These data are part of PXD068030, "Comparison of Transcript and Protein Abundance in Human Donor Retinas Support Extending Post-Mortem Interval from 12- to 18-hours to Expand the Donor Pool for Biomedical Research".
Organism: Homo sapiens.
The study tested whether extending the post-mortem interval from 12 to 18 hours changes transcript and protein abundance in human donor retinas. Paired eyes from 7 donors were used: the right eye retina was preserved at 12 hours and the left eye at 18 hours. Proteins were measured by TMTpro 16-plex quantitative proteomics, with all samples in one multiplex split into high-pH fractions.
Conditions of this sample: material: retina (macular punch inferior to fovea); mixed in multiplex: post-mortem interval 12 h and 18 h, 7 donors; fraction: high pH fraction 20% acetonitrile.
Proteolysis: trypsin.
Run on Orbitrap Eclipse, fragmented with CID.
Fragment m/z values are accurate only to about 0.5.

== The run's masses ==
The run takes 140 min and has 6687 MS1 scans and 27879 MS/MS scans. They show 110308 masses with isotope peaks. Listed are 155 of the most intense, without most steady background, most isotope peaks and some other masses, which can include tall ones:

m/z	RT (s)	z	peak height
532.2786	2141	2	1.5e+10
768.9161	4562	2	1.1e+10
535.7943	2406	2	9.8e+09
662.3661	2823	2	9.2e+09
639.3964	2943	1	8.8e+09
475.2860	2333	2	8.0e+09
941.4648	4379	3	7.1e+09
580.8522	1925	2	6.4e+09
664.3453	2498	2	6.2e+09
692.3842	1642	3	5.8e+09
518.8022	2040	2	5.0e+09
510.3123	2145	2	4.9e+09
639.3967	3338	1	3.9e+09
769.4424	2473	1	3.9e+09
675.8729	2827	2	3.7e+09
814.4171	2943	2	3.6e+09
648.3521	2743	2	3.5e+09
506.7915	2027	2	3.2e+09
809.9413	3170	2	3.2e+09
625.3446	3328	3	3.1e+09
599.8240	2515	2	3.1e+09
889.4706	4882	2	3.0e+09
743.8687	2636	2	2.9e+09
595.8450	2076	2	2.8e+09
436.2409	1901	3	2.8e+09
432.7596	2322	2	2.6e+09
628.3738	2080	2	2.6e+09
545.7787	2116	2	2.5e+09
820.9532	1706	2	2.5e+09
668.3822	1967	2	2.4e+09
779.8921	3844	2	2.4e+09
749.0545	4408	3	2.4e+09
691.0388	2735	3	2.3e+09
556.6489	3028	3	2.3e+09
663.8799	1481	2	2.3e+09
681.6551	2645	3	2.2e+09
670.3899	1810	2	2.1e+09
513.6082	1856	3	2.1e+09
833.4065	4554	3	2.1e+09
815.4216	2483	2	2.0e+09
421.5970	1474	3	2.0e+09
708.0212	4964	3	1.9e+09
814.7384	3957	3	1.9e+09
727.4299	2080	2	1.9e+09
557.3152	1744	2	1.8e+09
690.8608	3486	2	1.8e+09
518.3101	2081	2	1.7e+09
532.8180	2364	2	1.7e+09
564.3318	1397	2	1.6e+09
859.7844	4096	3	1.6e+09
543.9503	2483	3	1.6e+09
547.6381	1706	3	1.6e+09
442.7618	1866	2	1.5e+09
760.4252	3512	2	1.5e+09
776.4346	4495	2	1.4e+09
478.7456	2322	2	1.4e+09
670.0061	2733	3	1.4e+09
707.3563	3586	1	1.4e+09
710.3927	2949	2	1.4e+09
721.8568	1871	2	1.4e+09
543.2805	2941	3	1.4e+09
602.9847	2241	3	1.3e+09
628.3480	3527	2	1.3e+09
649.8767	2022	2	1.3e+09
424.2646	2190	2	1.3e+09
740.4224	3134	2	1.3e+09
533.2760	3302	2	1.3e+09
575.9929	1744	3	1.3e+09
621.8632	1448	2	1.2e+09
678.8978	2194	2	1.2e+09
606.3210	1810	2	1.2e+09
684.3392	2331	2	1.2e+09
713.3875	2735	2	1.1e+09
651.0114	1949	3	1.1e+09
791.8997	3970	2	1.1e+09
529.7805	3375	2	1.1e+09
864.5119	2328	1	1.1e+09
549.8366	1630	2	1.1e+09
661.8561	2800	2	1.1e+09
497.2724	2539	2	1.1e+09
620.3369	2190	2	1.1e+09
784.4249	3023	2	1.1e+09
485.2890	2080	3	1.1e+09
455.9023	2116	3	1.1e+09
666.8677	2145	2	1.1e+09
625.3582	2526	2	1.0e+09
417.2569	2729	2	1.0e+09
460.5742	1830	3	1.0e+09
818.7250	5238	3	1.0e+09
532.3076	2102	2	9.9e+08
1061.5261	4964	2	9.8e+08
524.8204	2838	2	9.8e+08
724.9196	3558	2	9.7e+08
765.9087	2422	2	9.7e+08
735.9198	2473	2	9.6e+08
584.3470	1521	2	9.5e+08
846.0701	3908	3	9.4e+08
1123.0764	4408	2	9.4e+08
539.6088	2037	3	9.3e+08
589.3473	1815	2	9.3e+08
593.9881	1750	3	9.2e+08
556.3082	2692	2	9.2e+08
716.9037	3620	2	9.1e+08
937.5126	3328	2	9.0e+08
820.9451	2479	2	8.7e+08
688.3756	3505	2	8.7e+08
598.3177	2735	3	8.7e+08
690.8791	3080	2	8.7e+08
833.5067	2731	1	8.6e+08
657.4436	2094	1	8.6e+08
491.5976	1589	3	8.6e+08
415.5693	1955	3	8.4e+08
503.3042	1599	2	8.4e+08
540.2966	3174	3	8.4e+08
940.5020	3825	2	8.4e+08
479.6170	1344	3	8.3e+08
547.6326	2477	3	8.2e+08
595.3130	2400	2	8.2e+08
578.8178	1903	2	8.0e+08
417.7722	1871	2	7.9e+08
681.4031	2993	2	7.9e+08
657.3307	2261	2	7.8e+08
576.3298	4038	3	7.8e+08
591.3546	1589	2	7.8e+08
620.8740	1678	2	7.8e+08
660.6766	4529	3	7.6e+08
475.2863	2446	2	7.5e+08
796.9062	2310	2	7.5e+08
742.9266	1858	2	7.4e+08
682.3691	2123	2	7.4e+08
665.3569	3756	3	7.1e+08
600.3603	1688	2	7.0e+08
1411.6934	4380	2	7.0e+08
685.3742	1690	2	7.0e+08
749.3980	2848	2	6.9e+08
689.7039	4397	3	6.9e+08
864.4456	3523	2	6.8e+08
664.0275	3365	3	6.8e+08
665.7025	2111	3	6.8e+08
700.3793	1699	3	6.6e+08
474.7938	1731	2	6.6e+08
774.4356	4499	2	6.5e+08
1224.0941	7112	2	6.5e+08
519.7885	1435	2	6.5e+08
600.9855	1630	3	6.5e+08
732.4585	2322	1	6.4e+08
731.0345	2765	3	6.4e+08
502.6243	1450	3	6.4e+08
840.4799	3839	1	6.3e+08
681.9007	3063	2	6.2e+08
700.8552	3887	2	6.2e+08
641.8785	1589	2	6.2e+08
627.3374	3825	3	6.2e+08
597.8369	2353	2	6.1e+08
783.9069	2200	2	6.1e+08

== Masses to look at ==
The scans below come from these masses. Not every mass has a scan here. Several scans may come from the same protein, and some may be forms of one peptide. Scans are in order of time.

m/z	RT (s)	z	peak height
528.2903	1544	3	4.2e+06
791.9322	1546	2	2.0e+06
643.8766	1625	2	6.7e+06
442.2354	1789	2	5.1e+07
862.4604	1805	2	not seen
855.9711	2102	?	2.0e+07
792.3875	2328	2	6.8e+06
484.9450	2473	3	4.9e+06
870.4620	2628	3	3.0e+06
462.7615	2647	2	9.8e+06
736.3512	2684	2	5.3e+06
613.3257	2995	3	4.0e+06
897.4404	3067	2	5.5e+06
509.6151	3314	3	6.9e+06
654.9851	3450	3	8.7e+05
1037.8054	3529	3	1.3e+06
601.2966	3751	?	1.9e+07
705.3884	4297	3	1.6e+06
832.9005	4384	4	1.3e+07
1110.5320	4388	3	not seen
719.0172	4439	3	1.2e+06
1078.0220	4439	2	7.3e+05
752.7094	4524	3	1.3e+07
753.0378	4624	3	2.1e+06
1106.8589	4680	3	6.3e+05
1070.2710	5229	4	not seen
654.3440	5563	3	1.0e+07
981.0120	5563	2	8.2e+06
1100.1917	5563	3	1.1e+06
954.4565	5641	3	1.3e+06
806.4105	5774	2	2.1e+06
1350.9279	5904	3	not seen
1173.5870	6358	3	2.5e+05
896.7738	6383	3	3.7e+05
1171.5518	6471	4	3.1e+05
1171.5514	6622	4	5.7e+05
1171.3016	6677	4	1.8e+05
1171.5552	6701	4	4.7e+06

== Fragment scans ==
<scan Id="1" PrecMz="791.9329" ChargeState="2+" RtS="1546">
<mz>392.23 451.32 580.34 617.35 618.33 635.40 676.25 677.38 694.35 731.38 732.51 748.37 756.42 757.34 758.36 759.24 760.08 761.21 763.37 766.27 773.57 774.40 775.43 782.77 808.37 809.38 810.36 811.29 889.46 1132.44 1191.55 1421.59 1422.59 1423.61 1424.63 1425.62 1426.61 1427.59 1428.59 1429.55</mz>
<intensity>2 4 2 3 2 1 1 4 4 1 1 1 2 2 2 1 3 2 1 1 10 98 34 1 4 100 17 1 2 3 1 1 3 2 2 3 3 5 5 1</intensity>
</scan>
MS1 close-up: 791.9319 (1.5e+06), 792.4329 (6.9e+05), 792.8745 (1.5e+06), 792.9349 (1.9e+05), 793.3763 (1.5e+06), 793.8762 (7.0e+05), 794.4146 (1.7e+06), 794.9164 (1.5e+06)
Ion assignments: y2 +EK(+304.21) at 580.34, y4 +PP at 774.40, b1 +(+304.21)-S at 392.23, b4 +SSQ at 694.35, b5 +D at 809.38, b8 +PPE at 1132.44, y4-H2O at 756.42, y4 M+1 at 775.43, b5 M+1 at 810.36
Putative peptide: (+304.21)-SSSQDPPEK(+304.21)
Match confidence: near certain, 99%
Also possible: none close

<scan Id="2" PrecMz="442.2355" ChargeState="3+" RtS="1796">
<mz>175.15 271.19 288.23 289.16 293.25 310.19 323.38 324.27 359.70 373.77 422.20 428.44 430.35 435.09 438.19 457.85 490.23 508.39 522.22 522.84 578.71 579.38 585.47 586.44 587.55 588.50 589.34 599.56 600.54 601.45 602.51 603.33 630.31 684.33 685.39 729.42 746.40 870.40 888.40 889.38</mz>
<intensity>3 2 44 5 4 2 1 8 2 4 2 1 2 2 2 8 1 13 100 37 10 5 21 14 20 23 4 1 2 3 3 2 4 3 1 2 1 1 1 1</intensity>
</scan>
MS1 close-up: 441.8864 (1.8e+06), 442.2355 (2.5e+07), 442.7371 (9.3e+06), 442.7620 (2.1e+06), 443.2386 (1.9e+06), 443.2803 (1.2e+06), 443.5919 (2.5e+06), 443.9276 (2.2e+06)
Ion assignments: nothing assigned
Putative peptide: unknown

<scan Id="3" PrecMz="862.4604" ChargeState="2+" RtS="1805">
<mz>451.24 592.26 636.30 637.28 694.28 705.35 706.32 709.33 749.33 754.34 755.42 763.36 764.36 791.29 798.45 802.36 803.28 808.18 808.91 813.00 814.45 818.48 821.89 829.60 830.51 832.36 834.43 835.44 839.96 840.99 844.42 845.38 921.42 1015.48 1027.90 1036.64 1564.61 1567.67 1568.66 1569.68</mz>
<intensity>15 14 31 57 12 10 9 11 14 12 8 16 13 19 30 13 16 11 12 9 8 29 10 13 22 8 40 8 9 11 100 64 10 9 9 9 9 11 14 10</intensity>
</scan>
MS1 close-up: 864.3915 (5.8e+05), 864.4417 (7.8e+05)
Ion assignments: y1 +K(+304.21) at 451.24, y3 +EE at 709.33, y5 +PD at 921.42, b6 at 803.28, b8 +PD at 1015.48
Putative peptide: (+304.21)-GVGGNNPDEEK(+304.21)
Match confidence: very likely, 90%
Also possible: none close

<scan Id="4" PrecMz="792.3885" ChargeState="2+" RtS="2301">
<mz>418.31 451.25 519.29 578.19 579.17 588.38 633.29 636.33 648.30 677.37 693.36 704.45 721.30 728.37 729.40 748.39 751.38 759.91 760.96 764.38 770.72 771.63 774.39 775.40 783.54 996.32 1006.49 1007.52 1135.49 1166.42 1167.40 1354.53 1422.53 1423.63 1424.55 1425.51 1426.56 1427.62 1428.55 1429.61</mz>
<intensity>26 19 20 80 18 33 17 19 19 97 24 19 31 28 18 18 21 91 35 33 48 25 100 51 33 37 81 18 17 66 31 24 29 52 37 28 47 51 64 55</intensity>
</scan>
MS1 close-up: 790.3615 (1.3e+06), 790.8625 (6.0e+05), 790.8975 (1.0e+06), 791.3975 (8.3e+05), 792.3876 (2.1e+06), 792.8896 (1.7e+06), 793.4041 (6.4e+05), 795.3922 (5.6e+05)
Ion assignments: y4 at 578.19, y5 +D at 693.36, y8 +SES at 996.32, y10 +GL at 1166.42, b1 +(+304.21)-L at 418.31, b3 +GL at 588.38, b7 at 1006.49, b8 +E at 1135.49, precursor-H2O++ at 783.54, y4 M+1 at 579.17, b7 M+1 at 1007.52, y10 M+1 at 1167.40
Putative peptide: (+304.21)-LGLSESDENC(+57.02)R
Match confidence: near certain, 99%
Also possible: none close

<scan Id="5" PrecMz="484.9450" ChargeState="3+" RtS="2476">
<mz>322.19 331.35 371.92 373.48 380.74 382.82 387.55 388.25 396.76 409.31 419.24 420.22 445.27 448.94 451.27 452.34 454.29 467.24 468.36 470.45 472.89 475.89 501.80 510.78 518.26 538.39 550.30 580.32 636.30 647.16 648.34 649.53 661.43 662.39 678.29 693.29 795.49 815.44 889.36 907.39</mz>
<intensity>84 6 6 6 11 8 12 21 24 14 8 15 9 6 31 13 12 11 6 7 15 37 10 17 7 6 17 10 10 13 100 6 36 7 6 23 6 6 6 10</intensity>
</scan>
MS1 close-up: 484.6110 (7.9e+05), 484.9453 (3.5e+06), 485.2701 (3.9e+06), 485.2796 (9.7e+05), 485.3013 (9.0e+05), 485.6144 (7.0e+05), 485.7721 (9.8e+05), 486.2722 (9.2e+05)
Ion assignments: y1 +K(+304.21) at 451.27, y3 +PL at 661.43, y3++ at 331.35, y4++ +N at 388.25, b1 +(+304.21)-D at 420.22, b3 +EE at 678.29, b4++ +N at 396.76, b5 +P at 889.36, b5++ at 445.27, b6++ +L at 501.80, y1 M+1 at 452.34, y3 M+1 at 662.39
Putative peptide: (+304.21)-DEENPLK(+304.21)
Match confidence: very likely, 95%
Also possible: none close

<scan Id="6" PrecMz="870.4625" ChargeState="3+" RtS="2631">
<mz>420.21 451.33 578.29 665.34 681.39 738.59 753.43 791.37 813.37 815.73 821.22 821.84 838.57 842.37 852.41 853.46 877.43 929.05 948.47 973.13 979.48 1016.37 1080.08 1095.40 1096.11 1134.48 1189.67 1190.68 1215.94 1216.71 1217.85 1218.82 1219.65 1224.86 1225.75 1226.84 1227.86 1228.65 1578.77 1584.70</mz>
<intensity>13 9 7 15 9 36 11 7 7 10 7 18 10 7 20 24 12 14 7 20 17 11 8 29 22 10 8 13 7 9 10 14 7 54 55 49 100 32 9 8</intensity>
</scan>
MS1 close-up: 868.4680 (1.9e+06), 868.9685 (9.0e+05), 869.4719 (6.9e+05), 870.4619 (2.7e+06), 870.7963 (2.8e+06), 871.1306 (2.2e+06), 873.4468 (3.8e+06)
Ion assignments: y1 +K(+304.21) at 451.33, y4 +SSQ at 753.43, y6 +PE at 979.48, y11++ at 738.59, y16++ at 973.13, y19++ +SAS at 1095.40, b1 +(+304.21)-D at 420.21, b3 +SA at 578.29, b4 +S at 665.34, b6 +PD at 877.43, b7 +A at 948.47, b9 +GE at 1134.48, b12++ +GLG at 681.39, b14++ +LR at 815.73, b16++ +PE at 929.05, b19++ +SSQ at 1080.08, y17++ or b18++ at 1016.37
Putative peptide: (+304.21)-DSASPDAGEGLGLRPESSQK(+304.21)
Match confidence: near certain, 99%
Also possible: none close

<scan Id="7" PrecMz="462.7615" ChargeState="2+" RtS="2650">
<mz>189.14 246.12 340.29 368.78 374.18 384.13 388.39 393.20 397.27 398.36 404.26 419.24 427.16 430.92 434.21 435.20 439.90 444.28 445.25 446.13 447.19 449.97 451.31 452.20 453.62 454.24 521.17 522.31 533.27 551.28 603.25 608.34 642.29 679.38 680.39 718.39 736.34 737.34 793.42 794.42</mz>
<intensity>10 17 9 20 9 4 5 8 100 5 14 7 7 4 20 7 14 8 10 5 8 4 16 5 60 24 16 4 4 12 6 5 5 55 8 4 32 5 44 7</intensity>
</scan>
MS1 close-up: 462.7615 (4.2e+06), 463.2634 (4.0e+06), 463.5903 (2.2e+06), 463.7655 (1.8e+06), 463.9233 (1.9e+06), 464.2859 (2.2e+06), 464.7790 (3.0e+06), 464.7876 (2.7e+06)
Ion assignments: y2 +GL at 189.14, y3 +G at 246.12, y5 +GA at 374.18, y6 +M(+15.99) at 521.17, b1 +(+304.21)-V at 404.26, b2 +M(+15.99) at 551.28, b3 +G at 608.34, b4 +A at 679.38, b5 +G at 736.34, b6 +G at 793.42, b2-H2O at 533.27, b5-H2O at 718.39, precursor-H2O++ at 453.62, y6 M+1 at 522.31, b4 M+1 at 680.39, b5 M+1 at 737.34, b6 M+1 at 794.42
Putative peptide: (+304.21)-VM(+15.99)GAGGL
Match confidence: near certain, 99%
Also possible: none close

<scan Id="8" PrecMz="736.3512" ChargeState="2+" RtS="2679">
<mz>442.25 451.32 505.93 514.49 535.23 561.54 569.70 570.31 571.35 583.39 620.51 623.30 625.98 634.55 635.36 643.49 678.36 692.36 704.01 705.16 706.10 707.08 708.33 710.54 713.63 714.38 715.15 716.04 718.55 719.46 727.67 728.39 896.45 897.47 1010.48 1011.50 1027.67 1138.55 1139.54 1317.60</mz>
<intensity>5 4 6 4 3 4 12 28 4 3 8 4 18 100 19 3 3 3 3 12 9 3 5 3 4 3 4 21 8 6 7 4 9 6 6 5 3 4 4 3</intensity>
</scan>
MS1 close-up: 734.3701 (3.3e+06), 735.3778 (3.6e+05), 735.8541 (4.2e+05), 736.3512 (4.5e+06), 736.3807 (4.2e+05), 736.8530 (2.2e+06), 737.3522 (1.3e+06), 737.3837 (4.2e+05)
Ion assignments: b1 +(+304.21)-H at 442.25, b2 +Q at 570.31, b4 +YY at 896.45, b5 +N at 1010.48, b6 +Q at 1138.55, b6++ at 569.70, b7++ +E at 634.55, b2 M+1 at 571.35, b4 M+1 at 897.47, b5 M+1 at 1011.50
Putative peptide: (+304.21)-HQYYNQEW
Match confidence: very likely, 95%
Also possible: none close

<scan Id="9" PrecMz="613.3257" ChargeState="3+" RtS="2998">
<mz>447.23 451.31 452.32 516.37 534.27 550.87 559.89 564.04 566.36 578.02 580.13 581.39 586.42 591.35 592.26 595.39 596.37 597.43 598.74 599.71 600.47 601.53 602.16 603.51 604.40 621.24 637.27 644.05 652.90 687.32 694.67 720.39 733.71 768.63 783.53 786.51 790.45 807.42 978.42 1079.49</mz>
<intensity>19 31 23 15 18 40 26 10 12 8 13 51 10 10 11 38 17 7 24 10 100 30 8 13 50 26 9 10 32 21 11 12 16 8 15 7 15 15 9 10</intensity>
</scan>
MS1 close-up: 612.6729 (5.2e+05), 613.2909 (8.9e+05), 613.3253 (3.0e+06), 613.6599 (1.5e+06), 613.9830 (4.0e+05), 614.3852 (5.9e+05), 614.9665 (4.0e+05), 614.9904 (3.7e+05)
Ion assignments: y4 at 447.23, y5 +S at 534.27, y6 +S at 621.24, y7 +V at 720.39, y8 +S at 807.42, b4 at 790.45, b7++ +LQS at 559.89, b9++ +VS at 652.90, b12++ +SGS at 768.63, b7-H2O++ at 550.87, b8-H2O++ at 600.47, b9-H2O++ at 644.05
Putative peptide: (+304.21)-LQEDLQSVSSGSQR
Match confidence: very likely, 90%
Also possible: none close

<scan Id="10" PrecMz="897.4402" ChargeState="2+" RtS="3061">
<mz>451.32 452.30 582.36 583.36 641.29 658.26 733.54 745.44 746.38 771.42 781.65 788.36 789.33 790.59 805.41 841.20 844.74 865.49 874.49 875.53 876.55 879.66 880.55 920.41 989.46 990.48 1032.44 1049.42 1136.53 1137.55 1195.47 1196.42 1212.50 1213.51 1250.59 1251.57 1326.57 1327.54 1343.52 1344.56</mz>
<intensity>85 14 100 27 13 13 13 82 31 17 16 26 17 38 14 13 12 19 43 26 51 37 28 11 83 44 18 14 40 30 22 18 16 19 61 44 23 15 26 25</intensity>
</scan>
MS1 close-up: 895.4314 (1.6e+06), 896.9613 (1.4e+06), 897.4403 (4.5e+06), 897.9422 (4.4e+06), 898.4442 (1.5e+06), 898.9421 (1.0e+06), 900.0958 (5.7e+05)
Ion assignments: y1 +K(+304.21) at 451.32, y2 +M at 582.36, y3 +Y at 745.44, y4 +E at 874.49, y5 +D at 989.46, y6 +F at 1136.53, y7 +N at 1250.59, y9++ +SQ at 733.54, y10++ +N at 790.59, y11++ +T at 841.20, b6 at 658.26, b7 +F at 805.41, b8 +D at 920.41, b9 +E at 1049.42, b10 +Y at 1212.50, b11 +M at 1343.52, b6-NH3 at 641.29, b7-NH3 at 788.36, b9-NH3 at 1032.44, b10-NH3 at 1195.47, b11-NH3 at 1326.57, y1 M+1 at 452.30, y2 M+1 at 583.36, y3 M+1 at 746.38, b7-NH3 M+1 at 789.33, y4 M+1 at 875.53, y5 M+1 at 990.48, y6 M+1 at 1137.55, b10-NH3 M+1 at 1196.42, y7 M+1 at 1251.57, b11-NH3 M+1 at 1327.54, b11 M+1 at 1344.56
Putative peptide: LTNSQNFDEYMK(+304.21)
Match confidence: near certain, 99%
Also possible: none close

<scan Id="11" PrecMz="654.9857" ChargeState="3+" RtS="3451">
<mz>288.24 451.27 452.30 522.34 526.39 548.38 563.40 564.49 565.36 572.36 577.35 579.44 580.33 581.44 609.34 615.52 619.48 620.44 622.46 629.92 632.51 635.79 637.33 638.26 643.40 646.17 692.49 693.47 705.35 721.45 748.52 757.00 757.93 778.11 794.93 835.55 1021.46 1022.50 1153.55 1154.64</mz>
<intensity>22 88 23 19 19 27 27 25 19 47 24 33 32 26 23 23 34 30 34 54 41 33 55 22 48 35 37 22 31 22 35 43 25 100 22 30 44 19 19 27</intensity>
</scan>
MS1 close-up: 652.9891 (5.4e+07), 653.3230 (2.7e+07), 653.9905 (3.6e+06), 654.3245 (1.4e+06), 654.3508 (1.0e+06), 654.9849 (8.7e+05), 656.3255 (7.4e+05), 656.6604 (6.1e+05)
Ion assignments: y5 at 577.35, y6 +Q at 705.35, b3 +(+304.21)-FGI at 622.46, b7++ at 548.38, b8++ +Y at 629.92, b11++ +QN(+0.98)S at 794.93, b12-H2O++ at 835.55
Putative peptide: (+304.21)-FGIDDQDYQN(+0.98)SVTR
Match confidence: toss-up, 40%
Also possible: none close

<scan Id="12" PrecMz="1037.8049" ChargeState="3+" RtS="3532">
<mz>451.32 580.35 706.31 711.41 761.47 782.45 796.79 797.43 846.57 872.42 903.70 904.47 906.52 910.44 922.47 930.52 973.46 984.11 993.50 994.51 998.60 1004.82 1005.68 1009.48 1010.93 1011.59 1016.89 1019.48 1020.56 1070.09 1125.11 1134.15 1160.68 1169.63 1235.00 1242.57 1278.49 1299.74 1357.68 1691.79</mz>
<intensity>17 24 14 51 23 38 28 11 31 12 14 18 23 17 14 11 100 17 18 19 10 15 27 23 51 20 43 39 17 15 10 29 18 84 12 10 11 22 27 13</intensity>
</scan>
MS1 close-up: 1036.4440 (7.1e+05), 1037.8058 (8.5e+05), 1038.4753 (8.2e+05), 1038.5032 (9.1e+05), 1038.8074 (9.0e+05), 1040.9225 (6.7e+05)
Ion assignments: y6 at 761.47, y20+++ at 711.41, y7-H2O at 872.42, b11++ or y13++ at 706.31
Putative peptide: (+304.21)-GAESSRSSEESSSDSGSSDSEEERATR selected as M+1
Match confidence: toss-up, 60%
Also possible: none close

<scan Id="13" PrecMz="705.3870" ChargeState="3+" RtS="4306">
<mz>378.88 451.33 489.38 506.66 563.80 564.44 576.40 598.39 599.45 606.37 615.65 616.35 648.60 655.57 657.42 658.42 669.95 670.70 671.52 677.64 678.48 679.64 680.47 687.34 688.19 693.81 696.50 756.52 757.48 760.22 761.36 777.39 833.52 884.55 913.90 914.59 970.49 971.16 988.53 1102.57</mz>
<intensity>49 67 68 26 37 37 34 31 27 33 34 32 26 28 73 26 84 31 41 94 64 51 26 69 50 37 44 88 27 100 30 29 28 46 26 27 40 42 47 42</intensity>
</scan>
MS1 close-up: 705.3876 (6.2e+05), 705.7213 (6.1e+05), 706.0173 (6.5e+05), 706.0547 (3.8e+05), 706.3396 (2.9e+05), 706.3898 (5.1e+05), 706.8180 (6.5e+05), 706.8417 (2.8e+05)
Ion assignments: y8 at 988.53, y9 +N at 1102.57, y10++ +Q at 615.65, b2 +(+304.21)-AL at 489.38, b4 +PA at 657.42, b5 +V at 756.52, b6 +Q at 884.55, b8++ +QN at 563.80, b14++ at 913.90, b15++ +I at 970.49, b4 M+1 at 658.42, b5 M+1 at 757.48
Putative peptide: (+304.21)-ALPAVQQNN(+0.98)LDEDLIR
Match confidence: likely, 65%
Also possible: (+304.21)-ALPAVQQN(+0.98)NLDEDLIR - long shot, 15%
Positional isomers that this scan does not fully resolve.

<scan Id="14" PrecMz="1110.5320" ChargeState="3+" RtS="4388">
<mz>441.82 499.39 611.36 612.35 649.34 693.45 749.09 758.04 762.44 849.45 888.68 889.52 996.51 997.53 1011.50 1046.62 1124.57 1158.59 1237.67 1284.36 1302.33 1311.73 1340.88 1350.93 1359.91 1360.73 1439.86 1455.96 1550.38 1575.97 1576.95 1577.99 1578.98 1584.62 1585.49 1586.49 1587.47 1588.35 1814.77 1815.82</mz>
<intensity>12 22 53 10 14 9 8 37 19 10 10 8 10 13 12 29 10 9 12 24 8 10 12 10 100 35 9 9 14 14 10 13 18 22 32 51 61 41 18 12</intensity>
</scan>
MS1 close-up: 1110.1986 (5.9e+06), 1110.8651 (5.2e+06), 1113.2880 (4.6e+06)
Ion assignments: y2 +C(+57.02)K(+304.21) at 611.36, y4++ +RN(+0.98) at 441.82, y5 +D at 997.53, y5++ at 499.39, y9++ at 693.45, y10++ +E at 758.04, y15++ at 1046.62, y19++ at 1284.36, y20++ +I at 1340.88, y22++ +TE at 1455.96, b3 +(+304.21)-NTE at 649.34, b4 +I at 762.44, b5 +S at 849.45, b6 +F at 996.51, b7 +Q at 1124.57, b8 +L at 1237.67, b13 at 1814.77, b20++ at 1302.33, b21++ +N(+0.98) at 1359.91, b22++ +C(+57.02) at 1439.86, y2 M+1 at 612.35, b13 M+1 at 1815.82
Putative peptide: (+304.21)-NTEISFQLGEEFDETTADDRN(+0.98)C(+57.02)K(+304.21) selected as M+1
Match confidence: likely, 80%
Also possible: none close

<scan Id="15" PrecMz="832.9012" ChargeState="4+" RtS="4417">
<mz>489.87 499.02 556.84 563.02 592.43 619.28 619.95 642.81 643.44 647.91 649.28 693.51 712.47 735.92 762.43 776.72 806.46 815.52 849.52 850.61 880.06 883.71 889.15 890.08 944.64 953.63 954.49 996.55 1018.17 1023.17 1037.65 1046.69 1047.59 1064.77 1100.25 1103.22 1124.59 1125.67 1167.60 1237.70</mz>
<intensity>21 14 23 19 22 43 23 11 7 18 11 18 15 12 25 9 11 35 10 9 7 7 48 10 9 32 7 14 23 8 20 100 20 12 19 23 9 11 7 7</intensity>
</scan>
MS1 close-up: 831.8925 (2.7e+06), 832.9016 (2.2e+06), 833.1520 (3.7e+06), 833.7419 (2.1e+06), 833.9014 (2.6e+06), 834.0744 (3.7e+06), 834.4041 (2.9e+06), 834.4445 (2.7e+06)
Ion assignments: y6++ at 556.84, y7++ +A at 592.43, y8++ +T at 642.81, y9++ +T at 693.51, y11++ +DE at 815.52, y12++ +F at 889.15, y13++ +E at 953.63, y14++ +E at 1018.17, y15++ +G at 1046.69, y16++ +L at 1103.22, y16+++ at 735.92, b3 +(+304.21)-NTE at 649.28, b4 +I at 762.43, b5 +S at 849.52, b6 +F at 996.55, b7 +Q at 1124.59, b8 +L at 1237.70, b8++ at 619.28, b15++ at 1023.17, y11-H2O++ at 806.46, y12-H2O++ at 880.06, y13-H2O++ at 944.64, y15-H2O++ at 1037.65, b16-H2O++ at 1064.77, b17-H2O++ at 1100.25
Putative peptide: (+304.21)-NTEISFQLGEEFDETTADDRN(+0.98)C(+57.02)K(+304.21)
Match confidence: very likely, 90%
Also possible: none close

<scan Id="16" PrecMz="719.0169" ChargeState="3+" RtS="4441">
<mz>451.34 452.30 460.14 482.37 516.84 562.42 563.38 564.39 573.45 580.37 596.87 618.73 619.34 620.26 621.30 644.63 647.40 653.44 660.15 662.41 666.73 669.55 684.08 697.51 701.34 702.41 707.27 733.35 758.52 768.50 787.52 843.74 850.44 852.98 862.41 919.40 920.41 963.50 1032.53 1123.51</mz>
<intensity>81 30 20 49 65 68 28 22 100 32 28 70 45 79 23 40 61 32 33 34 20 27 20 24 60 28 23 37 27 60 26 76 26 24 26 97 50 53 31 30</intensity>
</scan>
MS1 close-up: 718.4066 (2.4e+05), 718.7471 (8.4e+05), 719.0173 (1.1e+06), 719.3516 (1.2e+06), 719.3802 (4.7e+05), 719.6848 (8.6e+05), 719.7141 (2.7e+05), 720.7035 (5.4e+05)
Ion assignments: y5 at 620.26, y6 +L at 733.35, y7 +E at 862.41, y8 +G at 919.40, y8++ at 460.14, y9 +I at 1032.53, y9++ at 516.84, y10++ +C(+57.02) at 596.87, y11++ +L at 653.44, b3 +(+304.21)-EEV at 662.41, b5 +MG at 850.44, b6 +L at 963.50, b7 +C(+57.02) at 1123.51, b8++ +I at 618.73, b9++ +G at 647.40, b11++ +EL at 768.50, y5 M+1 at 621.30, y8 M+1 at 920.41
Putative peptide: (+304.21)-EEVMGLC(+57.02)IGELNDDTR
Match confidence: near certain, 99%
Also possible: none close

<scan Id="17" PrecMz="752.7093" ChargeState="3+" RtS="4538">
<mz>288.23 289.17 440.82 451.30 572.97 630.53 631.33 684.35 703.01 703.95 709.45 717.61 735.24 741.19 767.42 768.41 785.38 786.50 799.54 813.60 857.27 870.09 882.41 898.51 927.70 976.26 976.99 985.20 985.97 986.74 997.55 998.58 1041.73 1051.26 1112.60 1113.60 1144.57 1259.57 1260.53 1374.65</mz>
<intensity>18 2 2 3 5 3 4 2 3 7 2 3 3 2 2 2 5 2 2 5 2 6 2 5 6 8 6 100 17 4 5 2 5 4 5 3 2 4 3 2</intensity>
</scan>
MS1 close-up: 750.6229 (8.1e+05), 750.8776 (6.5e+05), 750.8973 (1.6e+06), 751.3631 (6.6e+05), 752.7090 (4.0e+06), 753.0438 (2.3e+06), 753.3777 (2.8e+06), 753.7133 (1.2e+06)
Ion assignments: y2 +IR at 288.23, y5 +LDD at 631.33, y7 +NH at 882.41, y9 +FD at 1144.57, y9++ at 572.97, b3 +(+304.21)-SYE at 684.35, b4 +T at 785.38, b5 +L at 898.51, b7 +VD at 1112.60, b9 +FD at 1374.65, b11++ +NH at 813.60, b12++ +L at 870.09, b14++ +DD at 985.20, b15++ +I at 1041.73, b4-H2O at 767.42, b14-H2O++ or b14-NH3++ at 976.26, b4 M+1 at 786.50, b7 M+1 at 1113.60
Putative peptide: (+304.21)-SYETLVDFDNHLDDIR
Match confidence: near certain, 99%
Also possible: none close

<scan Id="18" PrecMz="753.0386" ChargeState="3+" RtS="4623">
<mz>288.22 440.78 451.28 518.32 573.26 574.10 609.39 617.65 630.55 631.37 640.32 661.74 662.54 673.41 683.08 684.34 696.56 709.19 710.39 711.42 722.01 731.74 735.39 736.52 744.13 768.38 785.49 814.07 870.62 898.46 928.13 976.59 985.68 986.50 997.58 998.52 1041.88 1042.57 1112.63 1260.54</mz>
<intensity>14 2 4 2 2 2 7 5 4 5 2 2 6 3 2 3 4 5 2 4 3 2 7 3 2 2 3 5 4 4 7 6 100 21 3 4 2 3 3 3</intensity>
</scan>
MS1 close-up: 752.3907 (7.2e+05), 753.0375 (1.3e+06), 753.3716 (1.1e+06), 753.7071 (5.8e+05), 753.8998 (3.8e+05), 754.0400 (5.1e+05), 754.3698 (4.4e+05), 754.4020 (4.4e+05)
Against scan 17, the neutral mass is about 0.99 Da heavier. Shared peaks include scan 17's b4, b5, b7, b11++, b14++, y2, y5 and y9++.
Ion assignments: y2 +IR at 288.22, y4 +DD at 518.32, y5 +L at 631.37, y6 +H at 768.38, y8 +DN(+0.98) at 998.52, y9++ +F at 573.26, y10 +D at 1260.54, b3 +(+304.21)-SYE at 684.34, b4 +T at 785.49, b5 +L at 898.46, b6 +V at 997.58, b7 +D at 1112.63, b11++ at 814.07, b13++ +LD at 928.13, b14++ +D at 985.68
Putative peptide: (+304.21)-SYETLVDFDN(+0.98)HLDDIR
Match confidence: very likely, 95%
Also possible: none close

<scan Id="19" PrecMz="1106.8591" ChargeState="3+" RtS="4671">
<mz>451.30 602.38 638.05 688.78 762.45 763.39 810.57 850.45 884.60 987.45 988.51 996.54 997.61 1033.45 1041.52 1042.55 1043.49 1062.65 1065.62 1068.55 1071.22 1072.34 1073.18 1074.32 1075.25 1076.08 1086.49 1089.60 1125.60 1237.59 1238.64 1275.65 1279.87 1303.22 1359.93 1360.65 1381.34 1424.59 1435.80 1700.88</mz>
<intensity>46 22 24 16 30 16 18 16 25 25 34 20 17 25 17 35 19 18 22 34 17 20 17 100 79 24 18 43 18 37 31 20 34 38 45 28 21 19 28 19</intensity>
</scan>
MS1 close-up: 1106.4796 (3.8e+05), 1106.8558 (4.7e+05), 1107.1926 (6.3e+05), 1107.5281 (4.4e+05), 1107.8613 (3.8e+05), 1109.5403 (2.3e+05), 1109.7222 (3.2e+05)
Ion assignments: y1 +K(+304.21) at 451.30, y2 +C(+47.98) at 602.38, y5 +DRN at 987.45, y8++ +TAD at 638.05, y11++ +DET at 810.57, y15++ at 1041.52, b4 at 762.45, b6 +SF at 996.54, b8 +QL at 1237.59, b12++ at 850.45, y9++ or y15-H2O+++ at 688.78, b4 M+1 at 763.39, b8 M+1 at 1238.64
Putative peptide: (+304.21)-NTEISFQLGEEFDETTADDRNC(+47.98)K(+304.21)
Match confidence: toss-up, 40%
Also possible: none close

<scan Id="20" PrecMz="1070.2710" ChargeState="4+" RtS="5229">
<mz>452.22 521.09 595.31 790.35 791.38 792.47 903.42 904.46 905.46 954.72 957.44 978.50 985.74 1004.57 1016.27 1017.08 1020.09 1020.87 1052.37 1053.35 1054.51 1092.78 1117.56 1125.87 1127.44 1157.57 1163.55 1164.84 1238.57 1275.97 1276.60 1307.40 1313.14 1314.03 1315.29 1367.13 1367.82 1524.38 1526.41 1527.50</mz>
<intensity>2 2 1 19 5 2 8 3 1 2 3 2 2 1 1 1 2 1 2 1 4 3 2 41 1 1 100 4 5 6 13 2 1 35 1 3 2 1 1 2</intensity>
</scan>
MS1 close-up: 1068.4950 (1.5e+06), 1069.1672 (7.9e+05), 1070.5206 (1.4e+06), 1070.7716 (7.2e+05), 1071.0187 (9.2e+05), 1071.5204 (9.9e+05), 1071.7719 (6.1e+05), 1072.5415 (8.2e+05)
Ion assignments: nothing assigned
Putative peptide: no peptide assigned

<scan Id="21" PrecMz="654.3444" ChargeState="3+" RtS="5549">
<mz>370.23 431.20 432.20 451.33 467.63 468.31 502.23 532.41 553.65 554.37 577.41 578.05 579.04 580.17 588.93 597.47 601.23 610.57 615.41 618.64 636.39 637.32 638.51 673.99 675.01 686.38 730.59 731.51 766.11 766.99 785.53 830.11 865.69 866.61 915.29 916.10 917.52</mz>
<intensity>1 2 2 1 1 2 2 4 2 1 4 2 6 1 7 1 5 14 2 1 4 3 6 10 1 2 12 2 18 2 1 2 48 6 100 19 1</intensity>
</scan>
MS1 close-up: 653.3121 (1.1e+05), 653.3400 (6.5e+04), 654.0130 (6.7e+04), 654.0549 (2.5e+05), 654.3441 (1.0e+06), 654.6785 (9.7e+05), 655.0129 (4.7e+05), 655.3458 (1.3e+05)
Ion assignments: y4 at 431.20, y5 +A at 502.23, y6 +L at 615.41, b8++ at 588.93, b9++ +V at 638.51, b10++ +A at 673.99, b11++ +L at 730.59, b12++ +A at 766.11, b14++ +QA at 865.69, b15++ +V at 915.29
Putative peptide: (+304.21)-NEEDAAELVALAQAVN
Match confidence: very likely, 90%
Also possible: none close

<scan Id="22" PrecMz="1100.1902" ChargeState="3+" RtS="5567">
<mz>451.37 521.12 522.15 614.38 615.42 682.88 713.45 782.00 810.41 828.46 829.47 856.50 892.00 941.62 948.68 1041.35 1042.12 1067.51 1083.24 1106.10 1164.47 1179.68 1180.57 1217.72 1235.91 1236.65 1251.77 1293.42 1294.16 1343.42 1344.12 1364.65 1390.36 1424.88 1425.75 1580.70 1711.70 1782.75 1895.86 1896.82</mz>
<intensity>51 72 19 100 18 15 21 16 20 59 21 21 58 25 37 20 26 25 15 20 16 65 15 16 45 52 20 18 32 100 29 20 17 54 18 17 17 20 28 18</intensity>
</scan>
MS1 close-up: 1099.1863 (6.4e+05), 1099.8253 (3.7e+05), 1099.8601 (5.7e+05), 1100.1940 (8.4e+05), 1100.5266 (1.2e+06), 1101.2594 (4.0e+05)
Ion assignments: y1 +K(+304.21) at 451.37, y2 +Y at 614.38, y3 +V at 713.45, y4 +D at 828.46, y5 +L at 941.62, y7 +EF at 1217.72, b4 at 810.41, b7 +PQE at 1164.47, b9 +AE at 1364.65, b9++ at 682.88, b11 +SE at 1580.70, b12 +M at 1711.70, b12++ at 856.50, b13 +A at 1782.75, b13++ at 892.00, b14 +L at 1895.86, b14++ at 948.68, b16++ +DA at 1041.35, b17++ +E at 1106.10, b18++ +F at 1179.68, b19++ +L at 1235.91, b21++ +DV at 1343.42, b22++ +Y at 1424.88, b11-H2O++ at 782.00, y2 M+1 at 615.42, y4 M+1 at 829.47, b14 M+1 at 1896.82
Putative peptide: (+304.21)-M(+15.99)ENDPQEAESEMALDAEFLDVYK(+304.21)
Match confidence: near certain, 98%
Also possible: none close

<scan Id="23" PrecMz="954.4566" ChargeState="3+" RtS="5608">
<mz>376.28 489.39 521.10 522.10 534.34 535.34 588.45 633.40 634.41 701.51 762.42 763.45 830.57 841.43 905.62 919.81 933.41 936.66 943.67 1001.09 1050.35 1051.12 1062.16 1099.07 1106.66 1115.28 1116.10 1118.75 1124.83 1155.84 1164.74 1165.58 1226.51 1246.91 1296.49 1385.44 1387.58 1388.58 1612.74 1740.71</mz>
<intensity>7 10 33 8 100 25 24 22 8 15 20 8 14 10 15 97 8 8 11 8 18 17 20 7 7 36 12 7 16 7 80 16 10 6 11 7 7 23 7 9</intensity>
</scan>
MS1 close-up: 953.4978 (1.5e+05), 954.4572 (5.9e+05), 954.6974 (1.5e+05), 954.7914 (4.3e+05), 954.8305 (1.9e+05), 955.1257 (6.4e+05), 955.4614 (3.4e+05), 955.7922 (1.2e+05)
Ion assignments: y4 at 534.34, y5 +V at 633.40, y6 +E at 762.42, b1 +(+304.21)-A at 376.28, b2 +L at 489.39, b3 +V at 588.45, b4 +L at 701.51, b5 +E at 830.57, b6 +L at 943.67, b11 at 1612.74, b15++ at 1001.09, b16++ +V at 1050.35, b17++ +E at 1115.28, b18++ +V at 1164.74, b12-H2O++ at 841.43, b18-H2O++ at 1155.84, y4 M+1 at 535.34, y5 M+1 at 634.41, y6 M+1 at 763.45
Putative peptide: (+304.21)-ALVLELC(+47.98)C(+57.02)NDESGEDVEVPYVR
Match confidence: long shot, 35%
Also possible: none close

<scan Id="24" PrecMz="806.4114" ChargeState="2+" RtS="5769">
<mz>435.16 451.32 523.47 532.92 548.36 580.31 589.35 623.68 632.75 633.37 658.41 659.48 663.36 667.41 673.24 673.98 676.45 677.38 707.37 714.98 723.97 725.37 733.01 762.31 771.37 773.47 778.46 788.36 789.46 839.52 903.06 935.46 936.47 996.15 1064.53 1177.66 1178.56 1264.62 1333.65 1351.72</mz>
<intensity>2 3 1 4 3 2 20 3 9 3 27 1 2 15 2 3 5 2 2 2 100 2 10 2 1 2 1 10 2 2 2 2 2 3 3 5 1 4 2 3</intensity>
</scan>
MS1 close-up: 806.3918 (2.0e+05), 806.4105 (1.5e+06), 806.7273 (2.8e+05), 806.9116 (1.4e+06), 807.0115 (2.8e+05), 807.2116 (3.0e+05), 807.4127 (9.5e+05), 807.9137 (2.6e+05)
Ion assignments: y4 at 435.16, y5 +L at 548.36, b3 +(+304.21)-EEL at 676.45, b5 +MQ at 935.46, b6 +E at 1064.53, b7 +L at 1177.66, b8 +S at 1264.62, b9 +S at 1351.72, y7-NH3 at 788.36, b3-H2O at 658.41, b9-H2O at 1333.65
Putative peptide: (+304.21)-EELMQELSSLE
Match confidence: near certain, 99%
Also possible: none close

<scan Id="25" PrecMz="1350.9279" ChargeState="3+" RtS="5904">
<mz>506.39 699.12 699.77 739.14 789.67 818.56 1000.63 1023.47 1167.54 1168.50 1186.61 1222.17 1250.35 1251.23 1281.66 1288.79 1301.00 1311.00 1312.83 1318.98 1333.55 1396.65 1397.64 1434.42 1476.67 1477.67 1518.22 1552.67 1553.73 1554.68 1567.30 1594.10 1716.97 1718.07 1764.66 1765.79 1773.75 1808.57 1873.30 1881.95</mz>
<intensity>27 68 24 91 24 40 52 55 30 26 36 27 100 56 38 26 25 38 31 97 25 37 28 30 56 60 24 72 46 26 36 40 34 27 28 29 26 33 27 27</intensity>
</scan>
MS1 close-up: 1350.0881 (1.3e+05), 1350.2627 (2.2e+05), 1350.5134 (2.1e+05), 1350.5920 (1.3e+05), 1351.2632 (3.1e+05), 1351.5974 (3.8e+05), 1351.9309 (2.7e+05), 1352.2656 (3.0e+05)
Ion assignments: y4 at 506.39, y9 at 1000.63, y13 at 1476.67, y13++ at 739.14, y14++ +T at 789.67, y23++ at 1250.35, y32++ at 1773.75, b9 at 1396.65, b11 +GV at 1552.67, b29++ at 1716.97, b27-H2O++ at 1594.10, b7 or y10 at 1167.54, b8 or y12-H3PO4 at 1281.66, b9 M+1 at 1397.64, b11 M+1 at 1553.73
Putative peptide: (+304.21)-AEDEEC(+57.02)ENDGVGGNLLC(+57.02)SYGTPPDS(+79.97)PGNLLSFPR
Match confidence: toss-up, 45%
Also possible: (+304.21)-AEDEEC(+57.02)ENDGVGGNLLC(+57.02)S(+79.97)YGTPPDSPGNLLSFPR - long shot, 35%; (+304.21)-AEDEEC(+57.02)ENDGVGGNLLC(+57.02)SYGT(+79.97)PPDSPGNLLSFPR - long shot, 5%
Positional isomers that this scan does not fully resolve.

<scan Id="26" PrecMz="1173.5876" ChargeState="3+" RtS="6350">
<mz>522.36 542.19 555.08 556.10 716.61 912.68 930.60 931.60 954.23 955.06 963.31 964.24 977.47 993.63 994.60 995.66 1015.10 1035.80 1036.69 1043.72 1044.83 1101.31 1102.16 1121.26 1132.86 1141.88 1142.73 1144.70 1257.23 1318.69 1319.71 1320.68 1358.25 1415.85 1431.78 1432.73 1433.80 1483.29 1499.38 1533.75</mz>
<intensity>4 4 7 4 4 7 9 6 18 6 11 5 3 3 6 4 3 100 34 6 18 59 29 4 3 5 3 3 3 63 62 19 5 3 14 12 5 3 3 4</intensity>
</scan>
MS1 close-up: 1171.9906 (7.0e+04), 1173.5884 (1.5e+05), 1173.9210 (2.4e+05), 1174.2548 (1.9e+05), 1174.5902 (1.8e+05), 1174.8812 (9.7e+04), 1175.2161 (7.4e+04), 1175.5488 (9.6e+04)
Ion assignments: y4 at 522.36, y11 at 1318.69, y12 +I at 1431.78, y12++ at 716.61, b6 at 930.60, b7 +L at 1043.72, b14++ at 963.31, b15++ +Y at 1044.83, b16++ +I at 1101.31, b23++ at 1499.38, b14-H2O++ at 954.23, b15-H2O++ at 1035.80, a8 at 1144.70, b6 M+1 at 931.60, y11 M+1 at 1319.71, y12 M+1 at 1432.73
Putative peptide: (+304.21)-IGDQLVLEEDYDETYIPSEQEILEFAR
Match confidence: toss-up, 60%
Also possible: none close

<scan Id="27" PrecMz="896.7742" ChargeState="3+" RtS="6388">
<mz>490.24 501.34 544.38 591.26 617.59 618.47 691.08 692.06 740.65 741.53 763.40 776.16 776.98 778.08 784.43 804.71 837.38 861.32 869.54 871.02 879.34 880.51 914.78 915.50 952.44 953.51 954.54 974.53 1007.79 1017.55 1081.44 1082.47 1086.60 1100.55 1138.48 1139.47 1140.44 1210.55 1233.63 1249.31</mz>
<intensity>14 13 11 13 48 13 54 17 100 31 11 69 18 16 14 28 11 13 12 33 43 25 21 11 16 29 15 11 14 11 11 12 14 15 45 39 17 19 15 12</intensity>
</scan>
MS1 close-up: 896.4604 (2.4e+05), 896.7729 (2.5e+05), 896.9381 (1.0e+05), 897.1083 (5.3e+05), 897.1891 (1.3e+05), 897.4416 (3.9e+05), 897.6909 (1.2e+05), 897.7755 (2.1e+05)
Ion assignments: y4 at 490.24, y5 +T at 591.26, y7 +DM at 837.38, y8 +D at 952.44, y9 +E at 1081.44, y10 +G at 1138.48, b4 at 763.40, b7 +PLL at 1086.60, b8 +F at 1233.63, b9++ +F at 691.08, b10++ +V at 740.65, b11++ +A at 776.16, b12++ +G at 804.71, y10 M+1 at 1139.47
Putative peptide: (+304.21)-EEEAPLLFFVAGEDDMTDSLR
Match confidence: near certain, 99%
Also possible: none close

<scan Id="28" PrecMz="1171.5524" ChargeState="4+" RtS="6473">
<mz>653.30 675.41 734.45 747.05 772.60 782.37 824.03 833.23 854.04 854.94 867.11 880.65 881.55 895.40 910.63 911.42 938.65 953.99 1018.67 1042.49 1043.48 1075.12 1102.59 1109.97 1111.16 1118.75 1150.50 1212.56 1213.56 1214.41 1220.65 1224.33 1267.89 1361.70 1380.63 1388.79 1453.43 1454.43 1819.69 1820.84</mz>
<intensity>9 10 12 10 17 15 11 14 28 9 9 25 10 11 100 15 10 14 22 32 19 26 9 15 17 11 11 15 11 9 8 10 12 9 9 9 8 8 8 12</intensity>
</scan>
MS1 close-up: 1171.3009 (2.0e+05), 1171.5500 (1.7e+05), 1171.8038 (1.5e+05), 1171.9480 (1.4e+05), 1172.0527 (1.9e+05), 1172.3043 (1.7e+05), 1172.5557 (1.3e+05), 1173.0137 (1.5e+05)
Ion assignments: y5 at 653.30, y6 +E at 782.37, y7 +L at 895.40, y8 +F at 1042.49, y10 +GI at 1212.56, y14++ at 867.11, y20++ at 1224.33, y21++ +S at 1267.89, y23++ +EL at 1388.79, y24++ +E at 1453.43, b3 +(+304.21)-QLE at 675.41, b10++ at 747.05, b14++ at 953.99, b16++ +EL at 1075.12, b17++ +S at 1118.75, b29++ at 1820.84, b6 or b15++ at 1018.67, y8 M+1 at 1043.48, y10 M+1 at 1213.56
Putative peptide: (+304.21)-QLETNQLDMDATLEELSVQQETEDQNYGIFLEMM(+15.99)EAR selected as M+1
Match confidence: toss-up, 50%
Also possible: (+304.21)-QLETNQLDMDATLEELSVQQETEDQNYGIFLEM(+15.99)MEAR selected as M+1 - long shot, 35%
Positional isomers that this scan does not fully resolve.

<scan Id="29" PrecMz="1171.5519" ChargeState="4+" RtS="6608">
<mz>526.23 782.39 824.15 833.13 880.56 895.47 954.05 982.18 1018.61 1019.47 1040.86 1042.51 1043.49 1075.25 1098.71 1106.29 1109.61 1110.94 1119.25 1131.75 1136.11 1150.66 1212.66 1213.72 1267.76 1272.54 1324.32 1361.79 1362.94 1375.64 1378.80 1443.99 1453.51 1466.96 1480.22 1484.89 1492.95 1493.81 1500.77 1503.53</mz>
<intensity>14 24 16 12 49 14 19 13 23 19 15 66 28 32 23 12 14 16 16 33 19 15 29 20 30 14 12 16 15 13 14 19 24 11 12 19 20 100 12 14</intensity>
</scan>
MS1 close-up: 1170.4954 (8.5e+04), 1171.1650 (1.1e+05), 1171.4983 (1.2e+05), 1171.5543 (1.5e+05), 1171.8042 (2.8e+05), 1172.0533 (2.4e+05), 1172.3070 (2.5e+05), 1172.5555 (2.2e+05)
Ion assignments: y6 at 782.39, y7 +L at 895.47, y8 +F at 1042.51, y10 +GI at 1212.66, y11 +Y at 1375.64, y16++ at 982.18, y18++ +QE at 1110.94, y21++ +SVQ at 1267.76, y22++ +L at 1324.32, y24++ +EE at 1453.51, b6 at 1018.61, b7 +L at 1131.75, b12++ at 833.13, b14++ +LE at 954.05, b16++ +EL at 1075.25, y25-H2O++ at 1500.77, b23-H2O++ at 1466.96, y8 M+1 at 1043.49, y10 M+1 at 1213.72
Putative peptide: (+304.21)-QLETNQLDMDATLEELSVQQETEDQNYGIFLEM(+15.99)MEAR selected as M+1
Match confidence: very likely, 85%
Also possible: none close

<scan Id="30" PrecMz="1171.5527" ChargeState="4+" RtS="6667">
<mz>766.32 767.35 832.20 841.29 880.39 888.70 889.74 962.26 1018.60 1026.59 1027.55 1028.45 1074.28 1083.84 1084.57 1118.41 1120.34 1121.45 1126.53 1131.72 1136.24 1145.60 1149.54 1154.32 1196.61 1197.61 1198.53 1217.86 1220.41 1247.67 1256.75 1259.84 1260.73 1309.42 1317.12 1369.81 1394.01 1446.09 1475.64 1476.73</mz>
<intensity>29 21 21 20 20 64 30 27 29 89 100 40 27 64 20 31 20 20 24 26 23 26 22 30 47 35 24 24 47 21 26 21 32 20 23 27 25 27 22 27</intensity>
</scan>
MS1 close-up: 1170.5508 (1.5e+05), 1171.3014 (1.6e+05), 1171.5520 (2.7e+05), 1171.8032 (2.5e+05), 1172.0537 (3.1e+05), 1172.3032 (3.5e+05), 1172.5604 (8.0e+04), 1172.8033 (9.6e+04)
Ion assignments: y6 at 766.32, y8 +FL at 1026.59, y10 +GI at 1196.61, y21++ at 1259.84, b6 at 1018.60, b7 +L at 1131.72, y10 M+1 at 1197.61
Putative peptide: (+304.21)-QLETNQLDM(+15.99)DATLEELSVQQETEDQNYGIFLEMMEAR selected as M+1
Match confidence: toss-up, 60%
Also possible: none close

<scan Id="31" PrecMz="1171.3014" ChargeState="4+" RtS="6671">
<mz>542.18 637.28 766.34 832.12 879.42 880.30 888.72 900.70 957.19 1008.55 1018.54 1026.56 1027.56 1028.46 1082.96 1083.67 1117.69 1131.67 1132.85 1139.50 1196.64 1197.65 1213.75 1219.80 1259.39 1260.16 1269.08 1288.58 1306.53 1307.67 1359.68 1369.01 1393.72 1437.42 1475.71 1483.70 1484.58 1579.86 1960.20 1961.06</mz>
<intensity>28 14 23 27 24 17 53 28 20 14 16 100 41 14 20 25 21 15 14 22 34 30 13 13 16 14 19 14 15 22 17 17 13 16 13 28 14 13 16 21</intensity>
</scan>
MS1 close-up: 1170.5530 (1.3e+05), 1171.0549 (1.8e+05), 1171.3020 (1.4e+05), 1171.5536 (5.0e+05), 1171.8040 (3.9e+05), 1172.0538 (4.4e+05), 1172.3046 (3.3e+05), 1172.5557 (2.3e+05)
Ion assignments: y5 at 637.28, y6 +E at 766.34, y7 +L at 879.42, y8 +F at 1026.56, y9 +I at 1139.50, y10 +G at 1196.64, y11 +Y at 1359.68, b6 at 1018.54, b7 +L at 1131.67, b9 +DM(+15.99) at 1393.72, b11 +DA at 1579.86, b21++ at 1369.01, b23++ +TE at 1483.70, y8-H2O at 1008.55, y7 M+1 at 880.30, y8 M+1 at 1027.56, y10 M+1 at 1197.65
Putative peptide: (+304.21)-QLETNQLDM(+15.99)DATLEELSVQQETEDQNYGIFLEMMEAR
Match confidence: very likely, 90%
Also possible: none close

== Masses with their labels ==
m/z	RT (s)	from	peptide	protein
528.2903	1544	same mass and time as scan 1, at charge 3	(+304.21)-SSSQDPPEK(+304.21)	UBA1
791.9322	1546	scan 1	(+304.21)-SSSQDPPEK(+304.21)	UBA1
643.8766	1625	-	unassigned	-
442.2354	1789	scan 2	unassigned	-
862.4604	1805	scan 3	(+304.21)-GVGGNNPDEEK(+304.21)	FRMPD2
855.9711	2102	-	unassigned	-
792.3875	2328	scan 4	(+304.21)-LGLSESDENC(+57.02)R	USP24
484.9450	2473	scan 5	(+304.21)-DEENPLK(+304.21)	RBM5
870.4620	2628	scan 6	(+304.21)-DSASPDAGEGLGLRPESSQK(+304.21)	FRMPD2 (or a close relative)
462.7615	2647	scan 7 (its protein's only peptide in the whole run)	(+304.21)-VM(+15.99)GAGGL	CNGB1 (rests on one peptide)
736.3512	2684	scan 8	(+304.21)-HQYYNQEW	UBA1
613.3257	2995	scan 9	(+304.21)-LQEDLQSVSSGSQR	DGKI
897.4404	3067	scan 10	LTNSQNFDEYMK(+304.21)	FABP7
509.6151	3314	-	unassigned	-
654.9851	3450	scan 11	(+304.21)-FGIDDQDYQN(+0.98)SVTR (only a guess)	PIP4K2B, if the peptide is right
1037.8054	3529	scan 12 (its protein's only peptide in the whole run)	(+304.21)-GAESSRSSEESSSDSGSSDSEEERATR selected as M+1 (uncertain)	BRD3, if the peptide is right (rests on one peptide)
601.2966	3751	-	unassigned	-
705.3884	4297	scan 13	(+304.21)-ALPAVQQNN(+0.98)LDEDLIR (uncertain)	UBA1, if the peptide is right
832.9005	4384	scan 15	(+304.21)-NTEISFQLGEEFDETTADDRN(+0.98)C(+57.02)K(+304.21)	FABP7
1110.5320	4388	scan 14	(+304.21)-NTEISFQLGEEFDETTADDRN(+0.98)C(+57.02)K(+304.21) selected as M+1 (uncertain)	FABP7, if the peptide is right
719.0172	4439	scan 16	(+304.21)-EEVMGLC(+57.02)IGELNDDTR	BRCC3
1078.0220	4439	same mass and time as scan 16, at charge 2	(+304.21)-EEVMGLC(+57.02)IGELNDDTR	BRCC3
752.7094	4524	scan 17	(+304.21)-SYETLVDFDNHLDDIR	EMC8
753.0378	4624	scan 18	(+304.21)-SYETLVDFDN(+0.98)HLDDIR	EMC8
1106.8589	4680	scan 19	(+304.21)-NTEISFQLGEEFDETTADDRNC(+47.98)K(+304.21) (only a guess)	FABP7, if the peptide is right
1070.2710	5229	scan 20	unassigned	-
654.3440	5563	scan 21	(+304.21)-NEEDAAELVALAQAVN	UBA1
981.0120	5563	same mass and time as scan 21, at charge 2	(+304.21)-NEEDAAELVALAQAVN	UBA1
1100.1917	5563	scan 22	(+304.21)-M(+15.99)ENDPQEAESEMALDAEFLDVYK(+304.21)	RABL6
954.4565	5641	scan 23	(+304.21)-ALVLELC(+47.98)C(+57.02)NDESGEDVEVPYVR (only a guess)	UBA1, if the peptide is right
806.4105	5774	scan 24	(+304.21)-EELMQELSSLE	BRCC3
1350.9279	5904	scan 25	(+304.21)-AEDEEC(+57.02)ENDGVGGNLLC(+57.02)SYGTPPDS(+79.97)PGNLLSFPR (site uncertain)	PIP4K2B
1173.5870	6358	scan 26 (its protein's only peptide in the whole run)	(+304.21)-IGDQLVLEEDYDETYIPSEQEILEFAR (uncertain)	CEP164, if the peptide is right (rests on one peptide)
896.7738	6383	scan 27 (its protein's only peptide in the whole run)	(+304.21)-EEEAPLLFFVAGEDDMTDSLR	NXN (rests on one peptide)
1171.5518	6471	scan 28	(+304.21)-QLETNQLDMDATLEELSVQQETEDQNYGIFLEMM(+15.99)EAR selected as M+1 (site uncertain)	RABL6
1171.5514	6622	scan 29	(+304.21)-QLETNQLDMDATLEELSVQQETEDQNYGIFLEM(+15.99)MEAR selected as M+1	RABL6
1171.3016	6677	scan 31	(+304.21)-QLETNQLDM(+15.99)DATLEELSVQQETEDQNYGIFLEMMEAR	RABL6
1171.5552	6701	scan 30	(+304.21)-QLETNQLDM(+15.99)DATLEELSVQQETEDQNYGIFLEMMEAR selected as M+1 (uncertain)	RABL6, if the peptide is right

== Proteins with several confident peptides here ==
- Scans 1, 8 and 21: 3 peptides of Ubiquitin-like modifier-activating enzyme 1 (UBA1, P22314). These scans cover residues 351-366, 619-627 and 945-952 of its 1058 residues. Scans 13 and 23 may belong here too.
- Scans 3 and 6: 2 peptides of FERM and PDZ domain-containing protein 2 (FRMPD2, Q68DX3). These scans cover residues 862-872 and 1211-1230 of its 1309 residues. 1 of the peptides could also come from a close relative.
- Scans 10 and 15: 2 peptides of Fatty acid-binding protein, brain (FABP7, O15540). These scans cover residues 11-22 and 60-82 of its 132 residues. Scans 14 and 19 may belong here too.
- Scans 16 and 24: 2 peptides of Lys-63-specific deubiquitinase BRCC36 (BRCC3, P46736). These scans cover residues 32-47 and 306-316 of its 316 residues.
- Scans 22, 28, 29 and 31: 2 peptides of Rab-like protein 6 (RABL6, Q3YEC7). These scans cover residues 116-138 and 242-278 of its 729 residues. Scan 30 may belong here too.